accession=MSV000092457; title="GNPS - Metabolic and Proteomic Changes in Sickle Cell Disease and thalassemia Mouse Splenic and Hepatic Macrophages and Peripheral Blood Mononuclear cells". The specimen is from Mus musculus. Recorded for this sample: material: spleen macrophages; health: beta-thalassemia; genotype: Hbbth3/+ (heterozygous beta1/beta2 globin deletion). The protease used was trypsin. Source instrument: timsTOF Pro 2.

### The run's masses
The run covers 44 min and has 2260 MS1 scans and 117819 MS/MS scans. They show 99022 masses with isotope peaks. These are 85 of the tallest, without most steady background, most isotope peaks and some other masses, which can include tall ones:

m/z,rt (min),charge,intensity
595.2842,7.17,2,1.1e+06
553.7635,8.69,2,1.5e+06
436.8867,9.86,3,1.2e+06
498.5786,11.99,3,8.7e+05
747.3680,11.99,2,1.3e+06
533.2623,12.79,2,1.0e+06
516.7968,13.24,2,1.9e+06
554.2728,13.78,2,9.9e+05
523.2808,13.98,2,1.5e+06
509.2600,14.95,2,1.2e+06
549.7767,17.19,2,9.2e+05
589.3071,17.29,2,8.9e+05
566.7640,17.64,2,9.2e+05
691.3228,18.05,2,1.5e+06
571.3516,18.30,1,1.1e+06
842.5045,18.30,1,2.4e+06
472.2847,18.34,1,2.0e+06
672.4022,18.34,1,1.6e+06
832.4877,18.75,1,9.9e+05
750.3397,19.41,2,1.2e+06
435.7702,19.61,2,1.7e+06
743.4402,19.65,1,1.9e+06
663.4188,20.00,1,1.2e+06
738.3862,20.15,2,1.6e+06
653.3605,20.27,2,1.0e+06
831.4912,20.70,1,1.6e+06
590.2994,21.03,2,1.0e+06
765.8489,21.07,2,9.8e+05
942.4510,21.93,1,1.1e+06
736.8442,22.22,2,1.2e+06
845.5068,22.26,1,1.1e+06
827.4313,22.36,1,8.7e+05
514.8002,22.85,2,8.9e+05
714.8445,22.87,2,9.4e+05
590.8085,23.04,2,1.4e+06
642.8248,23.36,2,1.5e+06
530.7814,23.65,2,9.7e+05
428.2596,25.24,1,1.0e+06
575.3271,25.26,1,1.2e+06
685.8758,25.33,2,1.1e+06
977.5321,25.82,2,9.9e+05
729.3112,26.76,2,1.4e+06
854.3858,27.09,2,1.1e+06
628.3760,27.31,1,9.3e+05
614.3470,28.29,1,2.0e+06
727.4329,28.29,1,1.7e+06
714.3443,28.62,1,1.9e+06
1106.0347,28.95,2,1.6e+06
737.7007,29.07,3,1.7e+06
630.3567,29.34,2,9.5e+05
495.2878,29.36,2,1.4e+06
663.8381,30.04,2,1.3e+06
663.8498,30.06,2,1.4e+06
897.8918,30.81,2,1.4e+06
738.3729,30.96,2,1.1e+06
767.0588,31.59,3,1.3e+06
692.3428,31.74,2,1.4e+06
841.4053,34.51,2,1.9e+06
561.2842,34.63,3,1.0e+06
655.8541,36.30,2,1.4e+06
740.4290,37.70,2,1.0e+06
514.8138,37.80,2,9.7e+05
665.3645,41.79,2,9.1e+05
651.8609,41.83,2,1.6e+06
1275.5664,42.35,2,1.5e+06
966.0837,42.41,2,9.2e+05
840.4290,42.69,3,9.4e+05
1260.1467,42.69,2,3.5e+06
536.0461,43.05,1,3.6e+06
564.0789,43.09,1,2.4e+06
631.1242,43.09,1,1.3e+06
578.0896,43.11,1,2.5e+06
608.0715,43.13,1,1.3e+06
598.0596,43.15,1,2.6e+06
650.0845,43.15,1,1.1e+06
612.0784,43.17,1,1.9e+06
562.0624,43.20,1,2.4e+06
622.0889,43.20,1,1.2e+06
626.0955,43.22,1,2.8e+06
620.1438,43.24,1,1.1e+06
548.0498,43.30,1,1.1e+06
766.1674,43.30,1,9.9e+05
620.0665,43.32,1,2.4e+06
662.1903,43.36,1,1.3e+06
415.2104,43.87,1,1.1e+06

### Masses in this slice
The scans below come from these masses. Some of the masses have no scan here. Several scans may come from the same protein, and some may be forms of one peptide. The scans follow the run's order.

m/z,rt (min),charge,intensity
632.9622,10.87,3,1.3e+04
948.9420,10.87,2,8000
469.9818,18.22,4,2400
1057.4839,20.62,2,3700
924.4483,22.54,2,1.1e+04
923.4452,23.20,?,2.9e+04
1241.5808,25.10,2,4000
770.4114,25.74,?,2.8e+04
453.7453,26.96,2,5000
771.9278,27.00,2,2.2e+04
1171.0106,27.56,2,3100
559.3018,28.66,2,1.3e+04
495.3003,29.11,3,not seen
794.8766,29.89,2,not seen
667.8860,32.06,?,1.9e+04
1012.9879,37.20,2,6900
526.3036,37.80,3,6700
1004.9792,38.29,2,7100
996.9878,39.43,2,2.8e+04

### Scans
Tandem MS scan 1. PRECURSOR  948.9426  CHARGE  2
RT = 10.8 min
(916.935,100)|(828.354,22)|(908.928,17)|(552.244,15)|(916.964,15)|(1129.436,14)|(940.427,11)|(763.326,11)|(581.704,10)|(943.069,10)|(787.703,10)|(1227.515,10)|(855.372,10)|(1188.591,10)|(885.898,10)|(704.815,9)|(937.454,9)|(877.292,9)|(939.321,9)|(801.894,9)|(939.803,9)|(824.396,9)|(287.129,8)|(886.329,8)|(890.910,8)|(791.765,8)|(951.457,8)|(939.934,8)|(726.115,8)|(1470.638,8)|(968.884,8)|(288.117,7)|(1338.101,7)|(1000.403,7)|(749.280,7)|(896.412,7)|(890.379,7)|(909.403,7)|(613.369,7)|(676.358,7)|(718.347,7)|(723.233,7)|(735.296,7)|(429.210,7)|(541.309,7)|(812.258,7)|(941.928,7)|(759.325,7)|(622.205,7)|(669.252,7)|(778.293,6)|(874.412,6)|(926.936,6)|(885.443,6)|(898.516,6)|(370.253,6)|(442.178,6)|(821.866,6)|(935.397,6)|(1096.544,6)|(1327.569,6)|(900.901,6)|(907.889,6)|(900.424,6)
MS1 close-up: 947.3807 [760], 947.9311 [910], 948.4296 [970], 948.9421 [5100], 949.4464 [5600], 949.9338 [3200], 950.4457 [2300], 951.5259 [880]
Candidates:
- KIQGGSVVEM[Oxidation]QGDEM[Oxidation]TR: 90%
Labelled peaks: b3+ = 370.253 | y4+ = 552.244 | y15++ = 828.354 | b9+ = 898.516 | y8-CH4SO+ = 935.397 | prec-H2O++ = 939.934 | prec-NH3++ = 940.427 | y10+ = 1227.515 | y13+ = 1470.638

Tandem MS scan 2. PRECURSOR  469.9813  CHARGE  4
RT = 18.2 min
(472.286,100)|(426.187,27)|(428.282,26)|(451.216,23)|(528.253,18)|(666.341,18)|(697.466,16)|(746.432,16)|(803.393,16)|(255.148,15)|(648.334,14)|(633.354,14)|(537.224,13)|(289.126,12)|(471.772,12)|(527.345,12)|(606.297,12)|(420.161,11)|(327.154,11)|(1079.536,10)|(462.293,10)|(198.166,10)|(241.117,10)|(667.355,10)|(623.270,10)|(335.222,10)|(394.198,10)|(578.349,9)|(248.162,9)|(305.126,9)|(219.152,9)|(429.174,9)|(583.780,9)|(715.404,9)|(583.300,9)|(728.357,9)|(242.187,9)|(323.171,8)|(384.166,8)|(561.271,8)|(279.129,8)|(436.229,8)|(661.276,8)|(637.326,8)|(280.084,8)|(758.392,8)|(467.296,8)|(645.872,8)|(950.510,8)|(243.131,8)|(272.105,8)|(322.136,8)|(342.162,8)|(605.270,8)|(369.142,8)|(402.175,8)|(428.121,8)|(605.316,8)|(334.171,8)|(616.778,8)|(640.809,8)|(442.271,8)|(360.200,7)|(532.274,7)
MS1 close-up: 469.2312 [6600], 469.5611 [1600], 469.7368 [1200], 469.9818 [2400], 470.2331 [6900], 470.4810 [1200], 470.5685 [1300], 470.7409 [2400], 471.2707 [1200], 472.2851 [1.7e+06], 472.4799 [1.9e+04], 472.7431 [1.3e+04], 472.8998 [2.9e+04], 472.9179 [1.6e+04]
Candidates:
- HC[Carbamidomethyl]KPIYQFHGLYGEK: 60%
- another sequence or form: 40%
Labelled peaks: b2-H2O+ = 280.084 | b3+ = 426.187 | b9++ = 606.297 | y6-H2O+ = 648.334 | y6+ = 666.341 | y7+ = 803.393

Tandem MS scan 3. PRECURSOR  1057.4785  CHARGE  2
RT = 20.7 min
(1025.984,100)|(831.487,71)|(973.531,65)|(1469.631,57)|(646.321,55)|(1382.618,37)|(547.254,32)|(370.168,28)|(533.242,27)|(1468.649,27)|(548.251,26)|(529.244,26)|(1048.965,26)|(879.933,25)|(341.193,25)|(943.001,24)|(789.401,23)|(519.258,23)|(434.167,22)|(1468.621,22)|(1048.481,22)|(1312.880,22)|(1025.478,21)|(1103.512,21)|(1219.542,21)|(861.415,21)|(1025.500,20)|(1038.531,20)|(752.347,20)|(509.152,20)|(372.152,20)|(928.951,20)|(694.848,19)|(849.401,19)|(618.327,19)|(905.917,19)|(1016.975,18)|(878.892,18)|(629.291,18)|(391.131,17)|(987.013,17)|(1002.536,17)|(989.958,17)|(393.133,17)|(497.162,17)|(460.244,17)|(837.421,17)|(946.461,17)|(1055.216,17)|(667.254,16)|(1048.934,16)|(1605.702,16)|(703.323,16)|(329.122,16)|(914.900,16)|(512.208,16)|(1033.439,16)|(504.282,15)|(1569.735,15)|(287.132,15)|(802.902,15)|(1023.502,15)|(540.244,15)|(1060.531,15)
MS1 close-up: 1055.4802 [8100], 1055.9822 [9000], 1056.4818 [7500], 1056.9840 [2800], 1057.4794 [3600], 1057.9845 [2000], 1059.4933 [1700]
Candidates:
- ASQM[Oxidation]IVSYDEHDVNNTFK: 90%
Labelled peaks: b3+ = 287.132 | b4+ = 434.167 | internal DEHD = 497.162 | a5+ = 519.258 | b5-H2O+ = 529.244 | b5+ = 547.254 | a6+ = 618.327 | b6-NH3+ = 629.291 | b6+ = 646.321 | y7+ = 837.421 | y15-NH3++ = 905.917 | prec-CH4SO++ = 1025.478 | prec-H2O++ = 1048.481 | prec-NH3++ = 1048.965 | y9+ = 1103.512 | y12+ = 1468.621 | b14+ = 1605.702

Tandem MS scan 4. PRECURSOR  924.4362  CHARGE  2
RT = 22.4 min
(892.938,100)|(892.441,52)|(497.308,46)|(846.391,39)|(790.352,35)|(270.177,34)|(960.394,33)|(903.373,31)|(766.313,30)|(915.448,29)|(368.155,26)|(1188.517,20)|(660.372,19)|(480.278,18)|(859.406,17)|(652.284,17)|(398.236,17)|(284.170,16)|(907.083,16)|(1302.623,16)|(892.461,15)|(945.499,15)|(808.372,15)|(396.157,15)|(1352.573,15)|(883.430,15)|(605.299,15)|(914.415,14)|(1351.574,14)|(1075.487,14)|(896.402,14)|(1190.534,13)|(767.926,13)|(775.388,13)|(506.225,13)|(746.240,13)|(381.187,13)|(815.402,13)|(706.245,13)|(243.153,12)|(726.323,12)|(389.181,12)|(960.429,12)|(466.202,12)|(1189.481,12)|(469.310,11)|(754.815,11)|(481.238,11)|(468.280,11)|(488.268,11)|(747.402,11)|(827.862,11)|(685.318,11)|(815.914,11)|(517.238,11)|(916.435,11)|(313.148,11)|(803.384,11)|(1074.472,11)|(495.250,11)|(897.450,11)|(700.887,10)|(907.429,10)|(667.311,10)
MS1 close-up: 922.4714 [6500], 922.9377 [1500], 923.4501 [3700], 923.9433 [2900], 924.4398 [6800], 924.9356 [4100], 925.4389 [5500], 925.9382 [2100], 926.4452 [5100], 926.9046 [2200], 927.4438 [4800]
Candidates:
- GVIQVYDLGHDGQGM[Oxidation]SR: 99%
Labelled peaks: b3+ = 270.177 | b4+ = 398.236 | y4+ = 466.202 | a5+ = 469.310 | b5-NH3+ = 480.278 | b5+ = 497.308 | internal QVYD = 506.225 | b6+ = 660.372 | a7+ = 747.402 | y7+ = 766.313 | b7+ = 775.388 | y15++ = 846.391 | prec-CH4SO++ = 892.441 | prec-CH4SO++ M+1 = 892.938 | y8+ = 903.373 | prec-H2O++ = 915.448 | b9+ = 945.499 | y9+ = 960.394 | y11+ = 1188.517 | y12+ = 1351.574 | y12+ M+1 = 1352.573

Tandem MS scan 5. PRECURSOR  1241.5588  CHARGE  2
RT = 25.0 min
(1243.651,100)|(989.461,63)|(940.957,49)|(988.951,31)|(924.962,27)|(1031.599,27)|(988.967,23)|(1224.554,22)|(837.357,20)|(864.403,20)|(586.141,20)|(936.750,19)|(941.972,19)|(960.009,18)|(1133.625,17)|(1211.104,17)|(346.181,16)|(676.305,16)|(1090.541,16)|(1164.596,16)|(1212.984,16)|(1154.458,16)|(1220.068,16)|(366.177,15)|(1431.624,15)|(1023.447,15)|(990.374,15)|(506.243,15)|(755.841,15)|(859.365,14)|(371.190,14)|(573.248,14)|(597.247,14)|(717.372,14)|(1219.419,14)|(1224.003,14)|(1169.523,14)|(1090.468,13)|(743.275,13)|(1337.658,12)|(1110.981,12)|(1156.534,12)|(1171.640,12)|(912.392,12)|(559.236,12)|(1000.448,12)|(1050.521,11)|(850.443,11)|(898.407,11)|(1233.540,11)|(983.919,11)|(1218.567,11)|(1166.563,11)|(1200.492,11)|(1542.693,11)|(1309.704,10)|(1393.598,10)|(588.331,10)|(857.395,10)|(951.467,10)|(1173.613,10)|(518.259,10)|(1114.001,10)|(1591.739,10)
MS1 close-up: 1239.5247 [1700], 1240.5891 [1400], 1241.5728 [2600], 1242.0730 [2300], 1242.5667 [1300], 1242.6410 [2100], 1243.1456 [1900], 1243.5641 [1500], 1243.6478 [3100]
Candidates:
- HIDC[Carbamidomethyl]AYVYQNESEVGEAIQEK: 90%
Labelled peaks: b3+ = 366.177 | y5+ = 588.331 | b5+ = 597.247 | y6+ = 717.372 | b7+ = 859.365 | y11+ = 1218.567 | b11+ = 1393.598

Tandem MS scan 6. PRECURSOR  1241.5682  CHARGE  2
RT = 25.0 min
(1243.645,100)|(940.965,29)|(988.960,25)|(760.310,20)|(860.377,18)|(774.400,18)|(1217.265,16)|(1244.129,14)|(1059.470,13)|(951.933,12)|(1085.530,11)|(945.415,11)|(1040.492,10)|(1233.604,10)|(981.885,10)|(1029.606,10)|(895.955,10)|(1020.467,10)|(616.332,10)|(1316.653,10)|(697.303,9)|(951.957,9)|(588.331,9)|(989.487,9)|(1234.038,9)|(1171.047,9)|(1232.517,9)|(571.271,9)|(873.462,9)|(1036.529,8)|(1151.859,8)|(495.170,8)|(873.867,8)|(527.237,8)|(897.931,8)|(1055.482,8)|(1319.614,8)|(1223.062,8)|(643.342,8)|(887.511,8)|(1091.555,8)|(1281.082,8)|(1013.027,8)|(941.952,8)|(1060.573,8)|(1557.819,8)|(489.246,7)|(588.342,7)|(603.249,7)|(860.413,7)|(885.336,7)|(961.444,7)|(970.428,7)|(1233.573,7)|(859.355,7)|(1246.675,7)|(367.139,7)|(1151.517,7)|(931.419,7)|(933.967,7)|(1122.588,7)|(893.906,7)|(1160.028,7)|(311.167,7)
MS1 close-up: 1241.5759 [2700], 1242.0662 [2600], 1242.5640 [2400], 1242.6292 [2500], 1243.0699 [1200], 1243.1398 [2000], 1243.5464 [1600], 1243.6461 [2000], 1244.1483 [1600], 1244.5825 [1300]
Candidates:
- HIDC[Carbamidomethyl]AYVYQNESEVGEAIQEK: 90%
Labelled peaks: y5+ = 588.331 | b11++ = 697.303 | b6+ = 760.310 | y7+ = 774.400 | y8+ = 873.462

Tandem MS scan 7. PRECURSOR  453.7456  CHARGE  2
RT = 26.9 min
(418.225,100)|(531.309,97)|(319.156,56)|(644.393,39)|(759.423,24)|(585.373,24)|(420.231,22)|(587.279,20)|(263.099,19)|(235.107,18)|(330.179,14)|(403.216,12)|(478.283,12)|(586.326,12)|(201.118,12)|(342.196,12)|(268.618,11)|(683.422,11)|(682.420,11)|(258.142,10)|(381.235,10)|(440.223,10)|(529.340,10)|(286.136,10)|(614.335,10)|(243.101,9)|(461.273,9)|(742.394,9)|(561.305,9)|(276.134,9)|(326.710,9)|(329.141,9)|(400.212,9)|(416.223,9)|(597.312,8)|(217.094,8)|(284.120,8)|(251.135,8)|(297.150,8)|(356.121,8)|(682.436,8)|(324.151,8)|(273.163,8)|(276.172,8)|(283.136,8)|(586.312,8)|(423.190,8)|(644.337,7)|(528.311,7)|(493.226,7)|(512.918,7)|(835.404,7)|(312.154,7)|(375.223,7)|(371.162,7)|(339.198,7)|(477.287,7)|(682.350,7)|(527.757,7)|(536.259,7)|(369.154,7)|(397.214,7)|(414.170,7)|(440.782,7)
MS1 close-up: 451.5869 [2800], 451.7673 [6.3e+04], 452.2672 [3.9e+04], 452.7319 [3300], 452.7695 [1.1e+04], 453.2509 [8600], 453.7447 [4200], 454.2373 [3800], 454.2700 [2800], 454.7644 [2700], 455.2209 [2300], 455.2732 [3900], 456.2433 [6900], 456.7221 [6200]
Candidates:
- FDILVDGK: 99%
Labelled peaks: a2+ = 235.107 | b2+ = 263.099 | y3+ = 319.156 | y4-H2O+ = 400.212 | y4+ = 418.225 | y5+ = 531.309 | y6+ = 644.393 | y7-NH3+ = 742.394 | y7+ = 759.423

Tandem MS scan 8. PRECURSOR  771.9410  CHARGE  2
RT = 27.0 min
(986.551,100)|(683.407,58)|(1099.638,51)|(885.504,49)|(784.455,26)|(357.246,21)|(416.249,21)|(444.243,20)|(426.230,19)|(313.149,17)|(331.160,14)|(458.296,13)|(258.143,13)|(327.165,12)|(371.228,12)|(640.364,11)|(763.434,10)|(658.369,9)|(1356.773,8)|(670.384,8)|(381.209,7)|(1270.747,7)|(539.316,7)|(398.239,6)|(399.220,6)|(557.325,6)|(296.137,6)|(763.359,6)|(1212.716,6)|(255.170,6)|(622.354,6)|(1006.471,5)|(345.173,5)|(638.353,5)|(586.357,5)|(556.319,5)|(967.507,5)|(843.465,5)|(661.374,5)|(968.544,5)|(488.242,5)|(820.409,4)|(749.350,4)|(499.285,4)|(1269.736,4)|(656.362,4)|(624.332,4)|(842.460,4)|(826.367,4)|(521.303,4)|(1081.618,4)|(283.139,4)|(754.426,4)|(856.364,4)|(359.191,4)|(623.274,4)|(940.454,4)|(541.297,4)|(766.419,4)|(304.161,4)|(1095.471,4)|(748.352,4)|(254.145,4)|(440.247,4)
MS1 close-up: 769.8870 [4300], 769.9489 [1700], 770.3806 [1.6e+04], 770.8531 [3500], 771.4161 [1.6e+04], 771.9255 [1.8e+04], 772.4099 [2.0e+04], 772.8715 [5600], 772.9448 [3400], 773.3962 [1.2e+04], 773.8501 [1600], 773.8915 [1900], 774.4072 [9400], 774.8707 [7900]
Candidates:
- SVSGLLTTTPQTPIK: 99%
Labelled peaks: internal SGL = 258.143 | b4-H2O+ = 313.149 | internal TPQ = 327.165 | b4+ = 331.160 | y3+ = 357.246 | internal SGLL = 371.228 | a5+ = 416.249 | b5-H2O+ = 426.230 | internal QTPI = 440.247 | b5+ = 444.243 | y4+ = 458.296 | b6-H2O+ = 539.316 | b6+ = 557.325 | y5+ = 586.357 | b7-H2O+ = 640.364 | b7+ = 658.369 | y13-NH3++ = 670.384 | y6+ = 683.407 | prec-NH3++ = 763.434 | y7+ = 784.455 | b9-H2O+ = 842.460 | y8+ = 885.504 | y9-H2O+ = 968.544 | y9+ = 986.551 | y10-H2O+ = 1081.618 | y10+ = 1099.638 | y11+ = 1212.716 | y12+ = 1269.736 | y13+ = 1356.773

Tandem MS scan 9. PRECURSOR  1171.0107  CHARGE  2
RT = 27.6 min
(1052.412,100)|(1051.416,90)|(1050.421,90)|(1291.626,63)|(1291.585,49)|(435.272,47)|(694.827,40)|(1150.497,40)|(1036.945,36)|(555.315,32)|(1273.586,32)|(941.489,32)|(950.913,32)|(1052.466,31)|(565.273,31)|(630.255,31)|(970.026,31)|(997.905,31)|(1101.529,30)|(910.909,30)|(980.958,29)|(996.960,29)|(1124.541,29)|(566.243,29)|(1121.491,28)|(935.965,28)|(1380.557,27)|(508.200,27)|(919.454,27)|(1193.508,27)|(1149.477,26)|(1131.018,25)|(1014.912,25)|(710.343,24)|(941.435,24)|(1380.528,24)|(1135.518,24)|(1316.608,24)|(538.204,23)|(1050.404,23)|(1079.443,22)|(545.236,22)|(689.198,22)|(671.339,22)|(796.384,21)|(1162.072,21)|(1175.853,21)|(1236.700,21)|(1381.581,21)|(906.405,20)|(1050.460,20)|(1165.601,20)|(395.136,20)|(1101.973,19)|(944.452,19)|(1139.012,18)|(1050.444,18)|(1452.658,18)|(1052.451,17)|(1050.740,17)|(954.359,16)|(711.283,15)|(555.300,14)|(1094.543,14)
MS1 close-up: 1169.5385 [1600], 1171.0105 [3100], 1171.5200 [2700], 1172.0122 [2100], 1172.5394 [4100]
Candidates:
- ALQLEDGSFC[Carbamidomethyl]AVPEGSENDM[Oxidation]R: 90%
Labelled peaks: internal SFC[Carbamidomethyl] = 395.136 | b5+ = 555.315 | y10-H2O++ = 566.243 | b7-NH3+ = 710.343 | b8-H2O+ = 796.384 | b9-NH3+ = 944.452 | y18++ = 1014.912 | y9+ = 1050.421 | b10+ = 1121.491 | prec-CH4SO++ = 1139.012 | y10+ = 1149.477 | b12-H2O+ = 1273.586 | b12+ = 1291.585 | y12+ = 1380.557

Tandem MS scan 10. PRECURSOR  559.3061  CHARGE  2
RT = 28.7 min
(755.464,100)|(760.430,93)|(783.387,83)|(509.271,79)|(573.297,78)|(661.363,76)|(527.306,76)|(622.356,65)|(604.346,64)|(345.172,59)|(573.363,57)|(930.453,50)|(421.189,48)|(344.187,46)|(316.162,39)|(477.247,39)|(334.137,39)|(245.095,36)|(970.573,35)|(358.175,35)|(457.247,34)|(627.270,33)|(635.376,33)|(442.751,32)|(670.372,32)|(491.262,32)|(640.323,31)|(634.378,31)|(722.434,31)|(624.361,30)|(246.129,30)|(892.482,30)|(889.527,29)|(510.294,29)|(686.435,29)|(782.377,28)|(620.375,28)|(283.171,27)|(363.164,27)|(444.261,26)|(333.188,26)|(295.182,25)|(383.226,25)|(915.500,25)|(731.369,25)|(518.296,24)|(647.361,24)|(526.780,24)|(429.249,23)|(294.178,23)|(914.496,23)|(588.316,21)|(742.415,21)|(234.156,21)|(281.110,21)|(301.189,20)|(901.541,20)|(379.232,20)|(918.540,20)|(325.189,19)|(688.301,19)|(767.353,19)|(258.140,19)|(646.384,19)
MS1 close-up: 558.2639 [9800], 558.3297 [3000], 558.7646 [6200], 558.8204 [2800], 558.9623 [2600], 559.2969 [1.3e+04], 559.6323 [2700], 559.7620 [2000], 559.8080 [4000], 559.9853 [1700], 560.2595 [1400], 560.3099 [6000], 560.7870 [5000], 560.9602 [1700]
Candidates:
- M[Oxidation]PIVGLGTWK: 85%
- M[Oxidation]PLVGLGTWK: 15%
Labelled peaks for the first candidate: b2+ = 245.095 | b3-CH4SO+ = 294.178 | y2-NH3+ = 316.162 | y2+ = 333.188 | b3+ = 358.175 | a4+ = 429.249 | b4+ = 457.247 | y4+ = 491.262 | prec-CH4SO++ = 527.306 | y5+ = 604.346 | b7-CH4SO+ = 620.375 | y6+ = 661.363 | y7-H2O+ = 742.415 | y7+ = 760.430 | y9+ = 970.573

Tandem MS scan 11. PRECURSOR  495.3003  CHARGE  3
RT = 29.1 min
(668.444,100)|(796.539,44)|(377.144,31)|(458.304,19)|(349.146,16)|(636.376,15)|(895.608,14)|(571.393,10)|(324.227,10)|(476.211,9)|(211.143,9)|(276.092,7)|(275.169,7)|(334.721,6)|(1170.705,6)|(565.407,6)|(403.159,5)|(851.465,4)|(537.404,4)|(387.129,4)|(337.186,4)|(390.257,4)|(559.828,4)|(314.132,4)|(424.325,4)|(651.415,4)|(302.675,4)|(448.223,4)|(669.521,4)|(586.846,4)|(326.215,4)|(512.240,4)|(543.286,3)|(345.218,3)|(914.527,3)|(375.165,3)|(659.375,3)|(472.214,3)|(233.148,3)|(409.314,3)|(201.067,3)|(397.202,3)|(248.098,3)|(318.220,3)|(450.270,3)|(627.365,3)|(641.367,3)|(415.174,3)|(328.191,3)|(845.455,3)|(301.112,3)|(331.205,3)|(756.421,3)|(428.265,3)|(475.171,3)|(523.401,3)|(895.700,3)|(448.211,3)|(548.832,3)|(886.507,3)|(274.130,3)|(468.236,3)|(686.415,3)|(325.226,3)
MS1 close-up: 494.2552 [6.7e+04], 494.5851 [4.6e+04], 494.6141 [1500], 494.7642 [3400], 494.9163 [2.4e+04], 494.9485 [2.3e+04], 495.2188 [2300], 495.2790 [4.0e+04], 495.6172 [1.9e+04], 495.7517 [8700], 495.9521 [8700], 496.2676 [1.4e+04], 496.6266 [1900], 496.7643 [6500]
Candidates:
- LVTGW[Dioxidation]VKPIIIGR: 85%
- another sequence or form: 15%
Labelled peaks: internal PI = 211.143 | internal PII = 324.227 | y6-NH3++ = 326.215 | y6++ = 334.721 | y3+ = 345.218 | internal GW[Dioxidation]V = 375.165 | internal TGW[Dioxidation] = 377.144 | y7-NH3++ = 390.257 | y4+ = 458.304 | internal VTGW[Dioxidation] = 476.211 | y9-NH3++ = 548.832 | y5+ = 571.393 | y11-H2O++ = 627.365 | y11++ = 636.376 | y6-NH3+ = 651.415 | y6+ = 668.444 | y7+ = 796.539 | y8+ = 895.608 | y10+ = 1170.705

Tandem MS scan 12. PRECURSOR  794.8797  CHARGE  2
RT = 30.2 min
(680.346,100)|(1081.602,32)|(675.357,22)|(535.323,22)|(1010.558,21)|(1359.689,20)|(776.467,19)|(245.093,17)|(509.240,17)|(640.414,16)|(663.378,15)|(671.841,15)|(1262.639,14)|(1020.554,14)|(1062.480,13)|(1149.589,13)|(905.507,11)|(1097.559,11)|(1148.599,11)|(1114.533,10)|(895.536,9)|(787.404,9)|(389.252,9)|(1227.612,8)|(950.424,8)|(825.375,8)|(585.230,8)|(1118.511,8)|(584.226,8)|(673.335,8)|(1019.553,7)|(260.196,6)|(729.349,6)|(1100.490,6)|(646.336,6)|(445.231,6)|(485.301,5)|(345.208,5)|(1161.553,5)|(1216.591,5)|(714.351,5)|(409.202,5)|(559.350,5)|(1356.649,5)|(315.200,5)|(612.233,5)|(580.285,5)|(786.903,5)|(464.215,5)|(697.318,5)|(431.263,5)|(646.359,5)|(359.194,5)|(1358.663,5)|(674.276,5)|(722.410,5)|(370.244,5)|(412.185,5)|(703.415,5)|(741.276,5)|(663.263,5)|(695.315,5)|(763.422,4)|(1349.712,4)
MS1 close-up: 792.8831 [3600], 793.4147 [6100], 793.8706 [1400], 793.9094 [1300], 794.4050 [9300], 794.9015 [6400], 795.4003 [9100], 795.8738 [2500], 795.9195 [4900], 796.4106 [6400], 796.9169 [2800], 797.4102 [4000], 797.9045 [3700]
Candidates:
- TENFNNFYTLTPK: 90%
Labelled peaks: y3+ = 345.208 | y5+ = 559.350 | y6+ = 722.410 | y9+ = 1097.559 | y10-NH3+ = 1227.612 | y11+ = 1358.663
Probably mixed in: DIPNENELQFQIK (2+), giving y2+ = 260.196 | y4+ = 535.323 | y5+ = 663.378 | y6+ = 776.467 | y7+ = 905.507 | y8+ = 1019.553 | y10+ = 1262.639 | y11+ = 1359.689

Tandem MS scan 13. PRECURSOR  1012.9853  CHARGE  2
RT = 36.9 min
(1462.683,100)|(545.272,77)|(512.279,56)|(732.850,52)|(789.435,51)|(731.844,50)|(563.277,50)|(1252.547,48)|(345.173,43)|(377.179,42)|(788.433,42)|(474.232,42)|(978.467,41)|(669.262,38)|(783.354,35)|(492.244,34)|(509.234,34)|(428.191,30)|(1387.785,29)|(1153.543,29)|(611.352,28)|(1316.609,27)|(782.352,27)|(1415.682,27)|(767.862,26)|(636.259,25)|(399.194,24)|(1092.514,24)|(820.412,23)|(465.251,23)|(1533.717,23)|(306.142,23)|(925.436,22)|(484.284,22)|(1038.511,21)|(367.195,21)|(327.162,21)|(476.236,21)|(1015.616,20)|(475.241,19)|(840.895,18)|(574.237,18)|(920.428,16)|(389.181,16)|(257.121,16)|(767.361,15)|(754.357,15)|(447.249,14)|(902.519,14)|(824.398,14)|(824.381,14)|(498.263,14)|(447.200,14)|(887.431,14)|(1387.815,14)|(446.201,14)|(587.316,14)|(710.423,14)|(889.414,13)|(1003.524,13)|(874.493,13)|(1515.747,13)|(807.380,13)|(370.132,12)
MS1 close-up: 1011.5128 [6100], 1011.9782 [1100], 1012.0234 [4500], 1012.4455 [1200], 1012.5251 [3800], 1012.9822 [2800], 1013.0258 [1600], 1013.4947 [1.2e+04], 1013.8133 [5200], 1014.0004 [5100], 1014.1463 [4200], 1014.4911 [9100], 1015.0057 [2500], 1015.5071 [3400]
Candidates:
- SVSAFAPIC[Carbamidomethyl]NPVLC[Carbamidomethyl]SW[Dioxidation]GK: 85%
- another sequence or form: 15%
Labelled peaks: internal SAF = 306.142 | b4-H2O+ = 327.162 | b4+ = 345.173 | internal SAFA = 377.179 | b5-H2O+ = 474.232 | b5+ = 492.244 | y4+ = 509.234 | b6-H2O+ = 545.272 | b6+ = 563.277 | y5+ = 669.262 | y12++ = 731.844 | y13++ = 767.361 | y13++ M+1 = 767.862 | y6+ = 782.352 | y14++ = 840.895 | y8+ = 978.467 | y9+ = 1092.514 | y10+ = 1252.547 | y12+ = 1462.683 | y13+ = 1533.717

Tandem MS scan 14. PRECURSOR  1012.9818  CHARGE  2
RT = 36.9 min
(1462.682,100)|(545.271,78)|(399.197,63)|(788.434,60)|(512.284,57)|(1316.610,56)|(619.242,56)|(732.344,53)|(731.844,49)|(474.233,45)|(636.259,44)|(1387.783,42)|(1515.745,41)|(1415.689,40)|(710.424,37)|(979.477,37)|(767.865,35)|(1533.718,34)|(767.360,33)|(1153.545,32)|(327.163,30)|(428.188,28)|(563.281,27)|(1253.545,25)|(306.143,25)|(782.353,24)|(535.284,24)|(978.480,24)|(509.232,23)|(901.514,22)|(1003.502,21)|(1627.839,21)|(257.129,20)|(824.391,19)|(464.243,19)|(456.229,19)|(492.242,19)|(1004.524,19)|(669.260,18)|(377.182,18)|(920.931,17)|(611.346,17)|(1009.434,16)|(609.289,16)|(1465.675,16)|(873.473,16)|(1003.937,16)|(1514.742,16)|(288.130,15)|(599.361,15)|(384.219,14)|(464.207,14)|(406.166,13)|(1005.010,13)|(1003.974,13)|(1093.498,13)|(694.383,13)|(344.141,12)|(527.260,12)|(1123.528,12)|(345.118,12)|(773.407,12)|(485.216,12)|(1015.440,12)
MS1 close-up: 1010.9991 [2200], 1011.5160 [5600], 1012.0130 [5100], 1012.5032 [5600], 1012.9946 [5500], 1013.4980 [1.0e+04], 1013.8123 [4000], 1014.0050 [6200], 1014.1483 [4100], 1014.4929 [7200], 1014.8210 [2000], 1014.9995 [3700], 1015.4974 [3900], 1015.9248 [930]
Candidates:
- SVSAFAPIC[Carbamidomethyl]NPVLC[Carbamidomethyl]SW[Dioxidation]GK: 35%
- another sequence or form: 65%
Labelled peaks: internal SAF = 306.143 | b4-H2O+ = 327.163 | internal SAFA = 377.182 | b5-H2O+ = 474.233 | internal PIC[Carbamidomethyl]N = 485.216 | b5+ = 492.242 | y4+ = 509.232 | a6+ = 535.284 | b6-H2O+ = 545.271 | b6+ = 563.281 | y5+ = 669.260 | y12++ = 731.844 | y12++ M+1 = 732.344 | y13++ = 767.360 | y13++ M+1 = 767.865 | b8+ = 773.407 | y6+ = 782.353 | y8+ = 978.480 | prec-H2O++ = 1003.974 | y12+ = 1462.682 | y13+ = 1533.718

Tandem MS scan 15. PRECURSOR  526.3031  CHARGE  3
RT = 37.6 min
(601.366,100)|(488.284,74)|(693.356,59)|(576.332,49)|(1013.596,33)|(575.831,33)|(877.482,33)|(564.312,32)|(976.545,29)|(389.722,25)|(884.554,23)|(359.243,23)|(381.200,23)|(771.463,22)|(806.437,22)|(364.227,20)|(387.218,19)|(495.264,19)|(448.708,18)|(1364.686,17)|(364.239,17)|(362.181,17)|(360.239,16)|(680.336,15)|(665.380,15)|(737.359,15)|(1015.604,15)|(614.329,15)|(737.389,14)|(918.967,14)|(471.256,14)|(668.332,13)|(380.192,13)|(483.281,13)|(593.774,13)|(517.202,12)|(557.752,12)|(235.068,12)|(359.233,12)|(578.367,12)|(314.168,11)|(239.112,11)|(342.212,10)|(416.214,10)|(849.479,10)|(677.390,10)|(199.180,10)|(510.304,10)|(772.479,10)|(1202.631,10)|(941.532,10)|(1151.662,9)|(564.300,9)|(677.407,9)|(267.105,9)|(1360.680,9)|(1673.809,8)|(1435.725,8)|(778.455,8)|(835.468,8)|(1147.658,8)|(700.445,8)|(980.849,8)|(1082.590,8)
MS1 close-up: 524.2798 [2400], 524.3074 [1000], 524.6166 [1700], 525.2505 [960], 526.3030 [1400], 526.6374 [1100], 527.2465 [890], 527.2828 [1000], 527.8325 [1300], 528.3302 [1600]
Candidates:
- AEILHEIAVLELAR: 99%
Labelled peaks: b3+ = 314.168 | y3-NH3+ = 342.212 | y3+ = 359.243 | internal LHE-H2O = 362.181 | internal LHE = 380.192 | y4-NH3+ = 471.256 | y4+ = 488.284 | b5+ = 564.312 | y10++ = 575.831 | y5+ = 601.366 | b6+ = 693.356 | y7+ = 771.463 | b7+ = 806.437 | a8+ = 849.479 | b8+ = 877.482 | y8+ = 884.554 | b9+ = 976.545 | y9+ = 1013.596

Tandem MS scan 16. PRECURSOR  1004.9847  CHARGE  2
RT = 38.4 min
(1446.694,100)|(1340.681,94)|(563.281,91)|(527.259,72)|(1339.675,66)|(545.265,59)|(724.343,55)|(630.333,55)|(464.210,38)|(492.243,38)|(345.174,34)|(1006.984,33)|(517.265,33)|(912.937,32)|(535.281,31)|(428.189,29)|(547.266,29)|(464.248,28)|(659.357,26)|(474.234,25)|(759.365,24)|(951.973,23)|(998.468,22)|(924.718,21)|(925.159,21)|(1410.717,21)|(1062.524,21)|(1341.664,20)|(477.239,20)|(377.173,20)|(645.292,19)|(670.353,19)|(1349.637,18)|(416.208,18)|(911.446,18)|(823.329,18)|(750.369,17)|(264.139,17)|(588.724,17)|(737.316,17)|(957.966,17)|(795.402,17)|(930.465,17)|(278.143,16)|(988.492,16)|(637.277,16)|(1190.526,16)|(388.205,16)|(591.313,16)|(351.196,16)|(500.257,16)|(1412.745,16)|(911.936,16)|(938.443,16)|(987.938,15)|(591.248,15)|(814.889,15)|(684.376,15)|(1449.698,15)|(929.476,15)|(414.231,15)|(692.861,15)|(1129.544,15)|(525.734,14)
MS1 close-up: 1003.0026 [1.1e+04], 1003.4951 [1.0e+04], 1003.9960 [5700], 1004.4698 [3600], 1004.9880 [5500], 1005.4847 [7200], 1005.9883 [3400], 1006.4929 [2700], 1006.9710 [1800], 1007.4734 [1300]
Candidates:
- SVSAFAPIC[Carbamidomethyl]NP[Oxidation]VLC[Carbamidomethyl]SWGK: 35%
- another sequence or form: 65%
Labelled peaks: b4+ = 345.174 | a5+ = 464.248 | b5-H2O+ = 474.234 | y4+ = 477.239 | b5+ = 492.243 | b6-H2O+ = 545.265 | b6+ = 563.281 | y5+ = 637.277 | y6+ = 750.369 | y13++ = 759.365 | y16++ = 911.936 | y11+ = 1349.637 | y12+ = 1446.694

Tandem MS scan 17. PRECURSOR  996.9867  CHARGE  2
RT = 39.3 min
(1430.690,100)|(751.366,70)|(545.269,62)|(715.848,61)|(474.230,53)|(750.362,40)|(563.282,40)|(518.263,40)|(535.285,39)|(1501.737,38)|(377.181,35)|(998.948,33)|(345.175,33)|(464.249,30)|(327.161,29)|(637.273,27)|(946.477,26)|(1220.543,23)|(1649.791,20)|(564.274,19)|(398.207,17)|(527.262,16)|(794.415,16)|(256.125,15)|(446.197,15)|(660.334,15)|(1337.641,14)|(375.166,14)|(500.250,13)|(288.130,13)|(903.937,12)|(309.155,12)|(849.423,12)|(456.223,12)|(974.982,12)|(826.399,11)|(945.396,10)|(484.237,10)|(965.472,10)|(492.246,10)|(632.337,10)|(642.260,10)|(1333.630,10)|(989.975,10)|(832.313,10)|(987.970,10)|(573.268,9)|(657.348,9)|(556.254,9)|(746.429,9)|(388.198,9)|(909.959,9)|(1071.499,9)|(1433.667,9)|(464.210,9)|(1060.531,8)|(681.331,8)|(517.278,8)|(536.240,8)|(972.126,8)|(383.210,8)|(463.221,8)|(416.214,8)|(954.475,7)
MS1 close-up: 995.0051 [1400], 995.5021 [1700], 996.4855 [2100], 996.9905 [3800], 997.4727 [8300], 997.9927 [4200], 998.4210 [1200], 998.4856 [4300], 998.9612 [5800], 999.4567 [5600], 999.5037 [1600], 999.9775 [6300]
Against scan 13, this peptide measures about 32.00 Da lighter. The peaks in common include scan 13's b4+, b5+ and b6+. Shifted by that mass: that scan's y5+ to 637.273, y6+ to 750.362, y8+ to 946.477, y9+ to 1060.531, y10+ to 1220.543.
Candidates:
- SVSAFAPIC[Carbamidomethyl]NPVLC[Carbamidomethyl]SWGK: 99%
Labelled peaks: b3-H2O+ = 256.125 | b4-H2O+ = 327.161 | b4+ = 345.175 | internal SAFA = 377.181 | a5+ = 464.249 | b5-H2O+ = 474.230 | b5+ = 492.246 | a6+ = 535.285 | b6-H2O+ = 545.269 | b6+ = 563.282 | a7+ = 632.337 | y5+ = 637.273 | b7+ = 660.334 | y12++ = 715.848 | y6+ = 750.362 | y13++ = 751.366 | y7+ = 849.423 | y16++ = 903.937 | y8+ = 946.477 | prec-H2O++ = 987.970 | y9+ = 1060.531 | y10+ = 1220.543 | y11+ = 1333.630 | y12+ = 1430.690 | y13+ = 1501.737

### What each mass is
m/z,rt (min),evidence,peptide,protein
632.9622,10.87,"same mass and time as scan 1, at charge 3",KIQGGSVVEM[Oxidation]QGDEM[Oxidation]TR,Idh1
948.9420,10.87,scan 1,KIQGGSVVEM[Oxidation]QGDEM[Oxidation]TR,Idh1
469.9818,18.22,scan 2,HC[Carbamidomethyl]KPIYQFHGLYGEK (uncertain),"P2rx1, if the peptide is right"
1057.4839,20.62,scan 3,ASQM[Oxidation]IVSYDEHDVNNTFK,Rap1gap2
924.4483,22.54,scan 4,GVIQVYDLGHDGQGM[Oxidation]SR,Nup155
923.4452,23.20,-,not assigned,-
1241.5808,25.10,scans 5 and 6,HIDC[Carbamidomethyl]AYVYQNESEVGEAIQEK,Akr1b10
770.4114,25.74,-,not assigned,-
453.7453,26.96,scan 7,FDILVDGK,P2rx1
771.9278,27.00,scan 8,SVSGLLTTTPQTPIK,Stk17b
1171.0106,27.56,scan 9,ALQLEDGSFC[Carbamidomethyl]AVPEGSENDM[Oxidation]R,Pggt1b
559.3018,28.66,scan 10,M[Oxidation]PIVGLGTWK,Akr1b10 (or a close relative)
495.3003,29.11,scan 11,LVTGW[Dioxidation]VKPIIIGR,Idh1
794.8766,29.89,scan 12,TENFNNFYTLTPK,Stk17b
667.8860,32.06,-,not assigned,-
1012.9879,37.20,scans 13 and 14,SVSAFAPIC[Carbamidomethyl]NPVLC[Carbamidomethyl]SW[Dioxidation]GK,Esd
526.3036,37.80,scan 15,AEILHEIAVLELAR,Stk17b
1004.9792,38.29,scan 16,SVSAFAPIC[Carbamidomethyl]NP[Oxidation]VLC[Carbamidomethyl]SWGK (only a guess),"Esd, if the peptide is right"
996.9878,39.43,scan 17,SVSAFAPIC[Carbamidomethyl]NPVLC[Carbamidomethyl]SWGK,Esd

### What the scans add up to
- Scans 1 and 11: 2 peptides of Isocitrate dehydrogenase [NADP] cytoplasmic (Idh1, O88844). These scans cover residues 4-20 and 120-132 of its 414 residues.
- Scans 5, 6 and 10: 2 peptides of aldose reductase (Akr1b10, Q8BIV6). These scans cover residues 13-22 and 42-62 of its 316 residues. 1 of the peptides could also come from a close relative.
- Scans 8, 12 and 15: 3 peptides of Serine/threonine-protein kinase 17B (Stk17b, Q8BG48). These scans cover residues 10-37 and 75-88 of its 372 residues.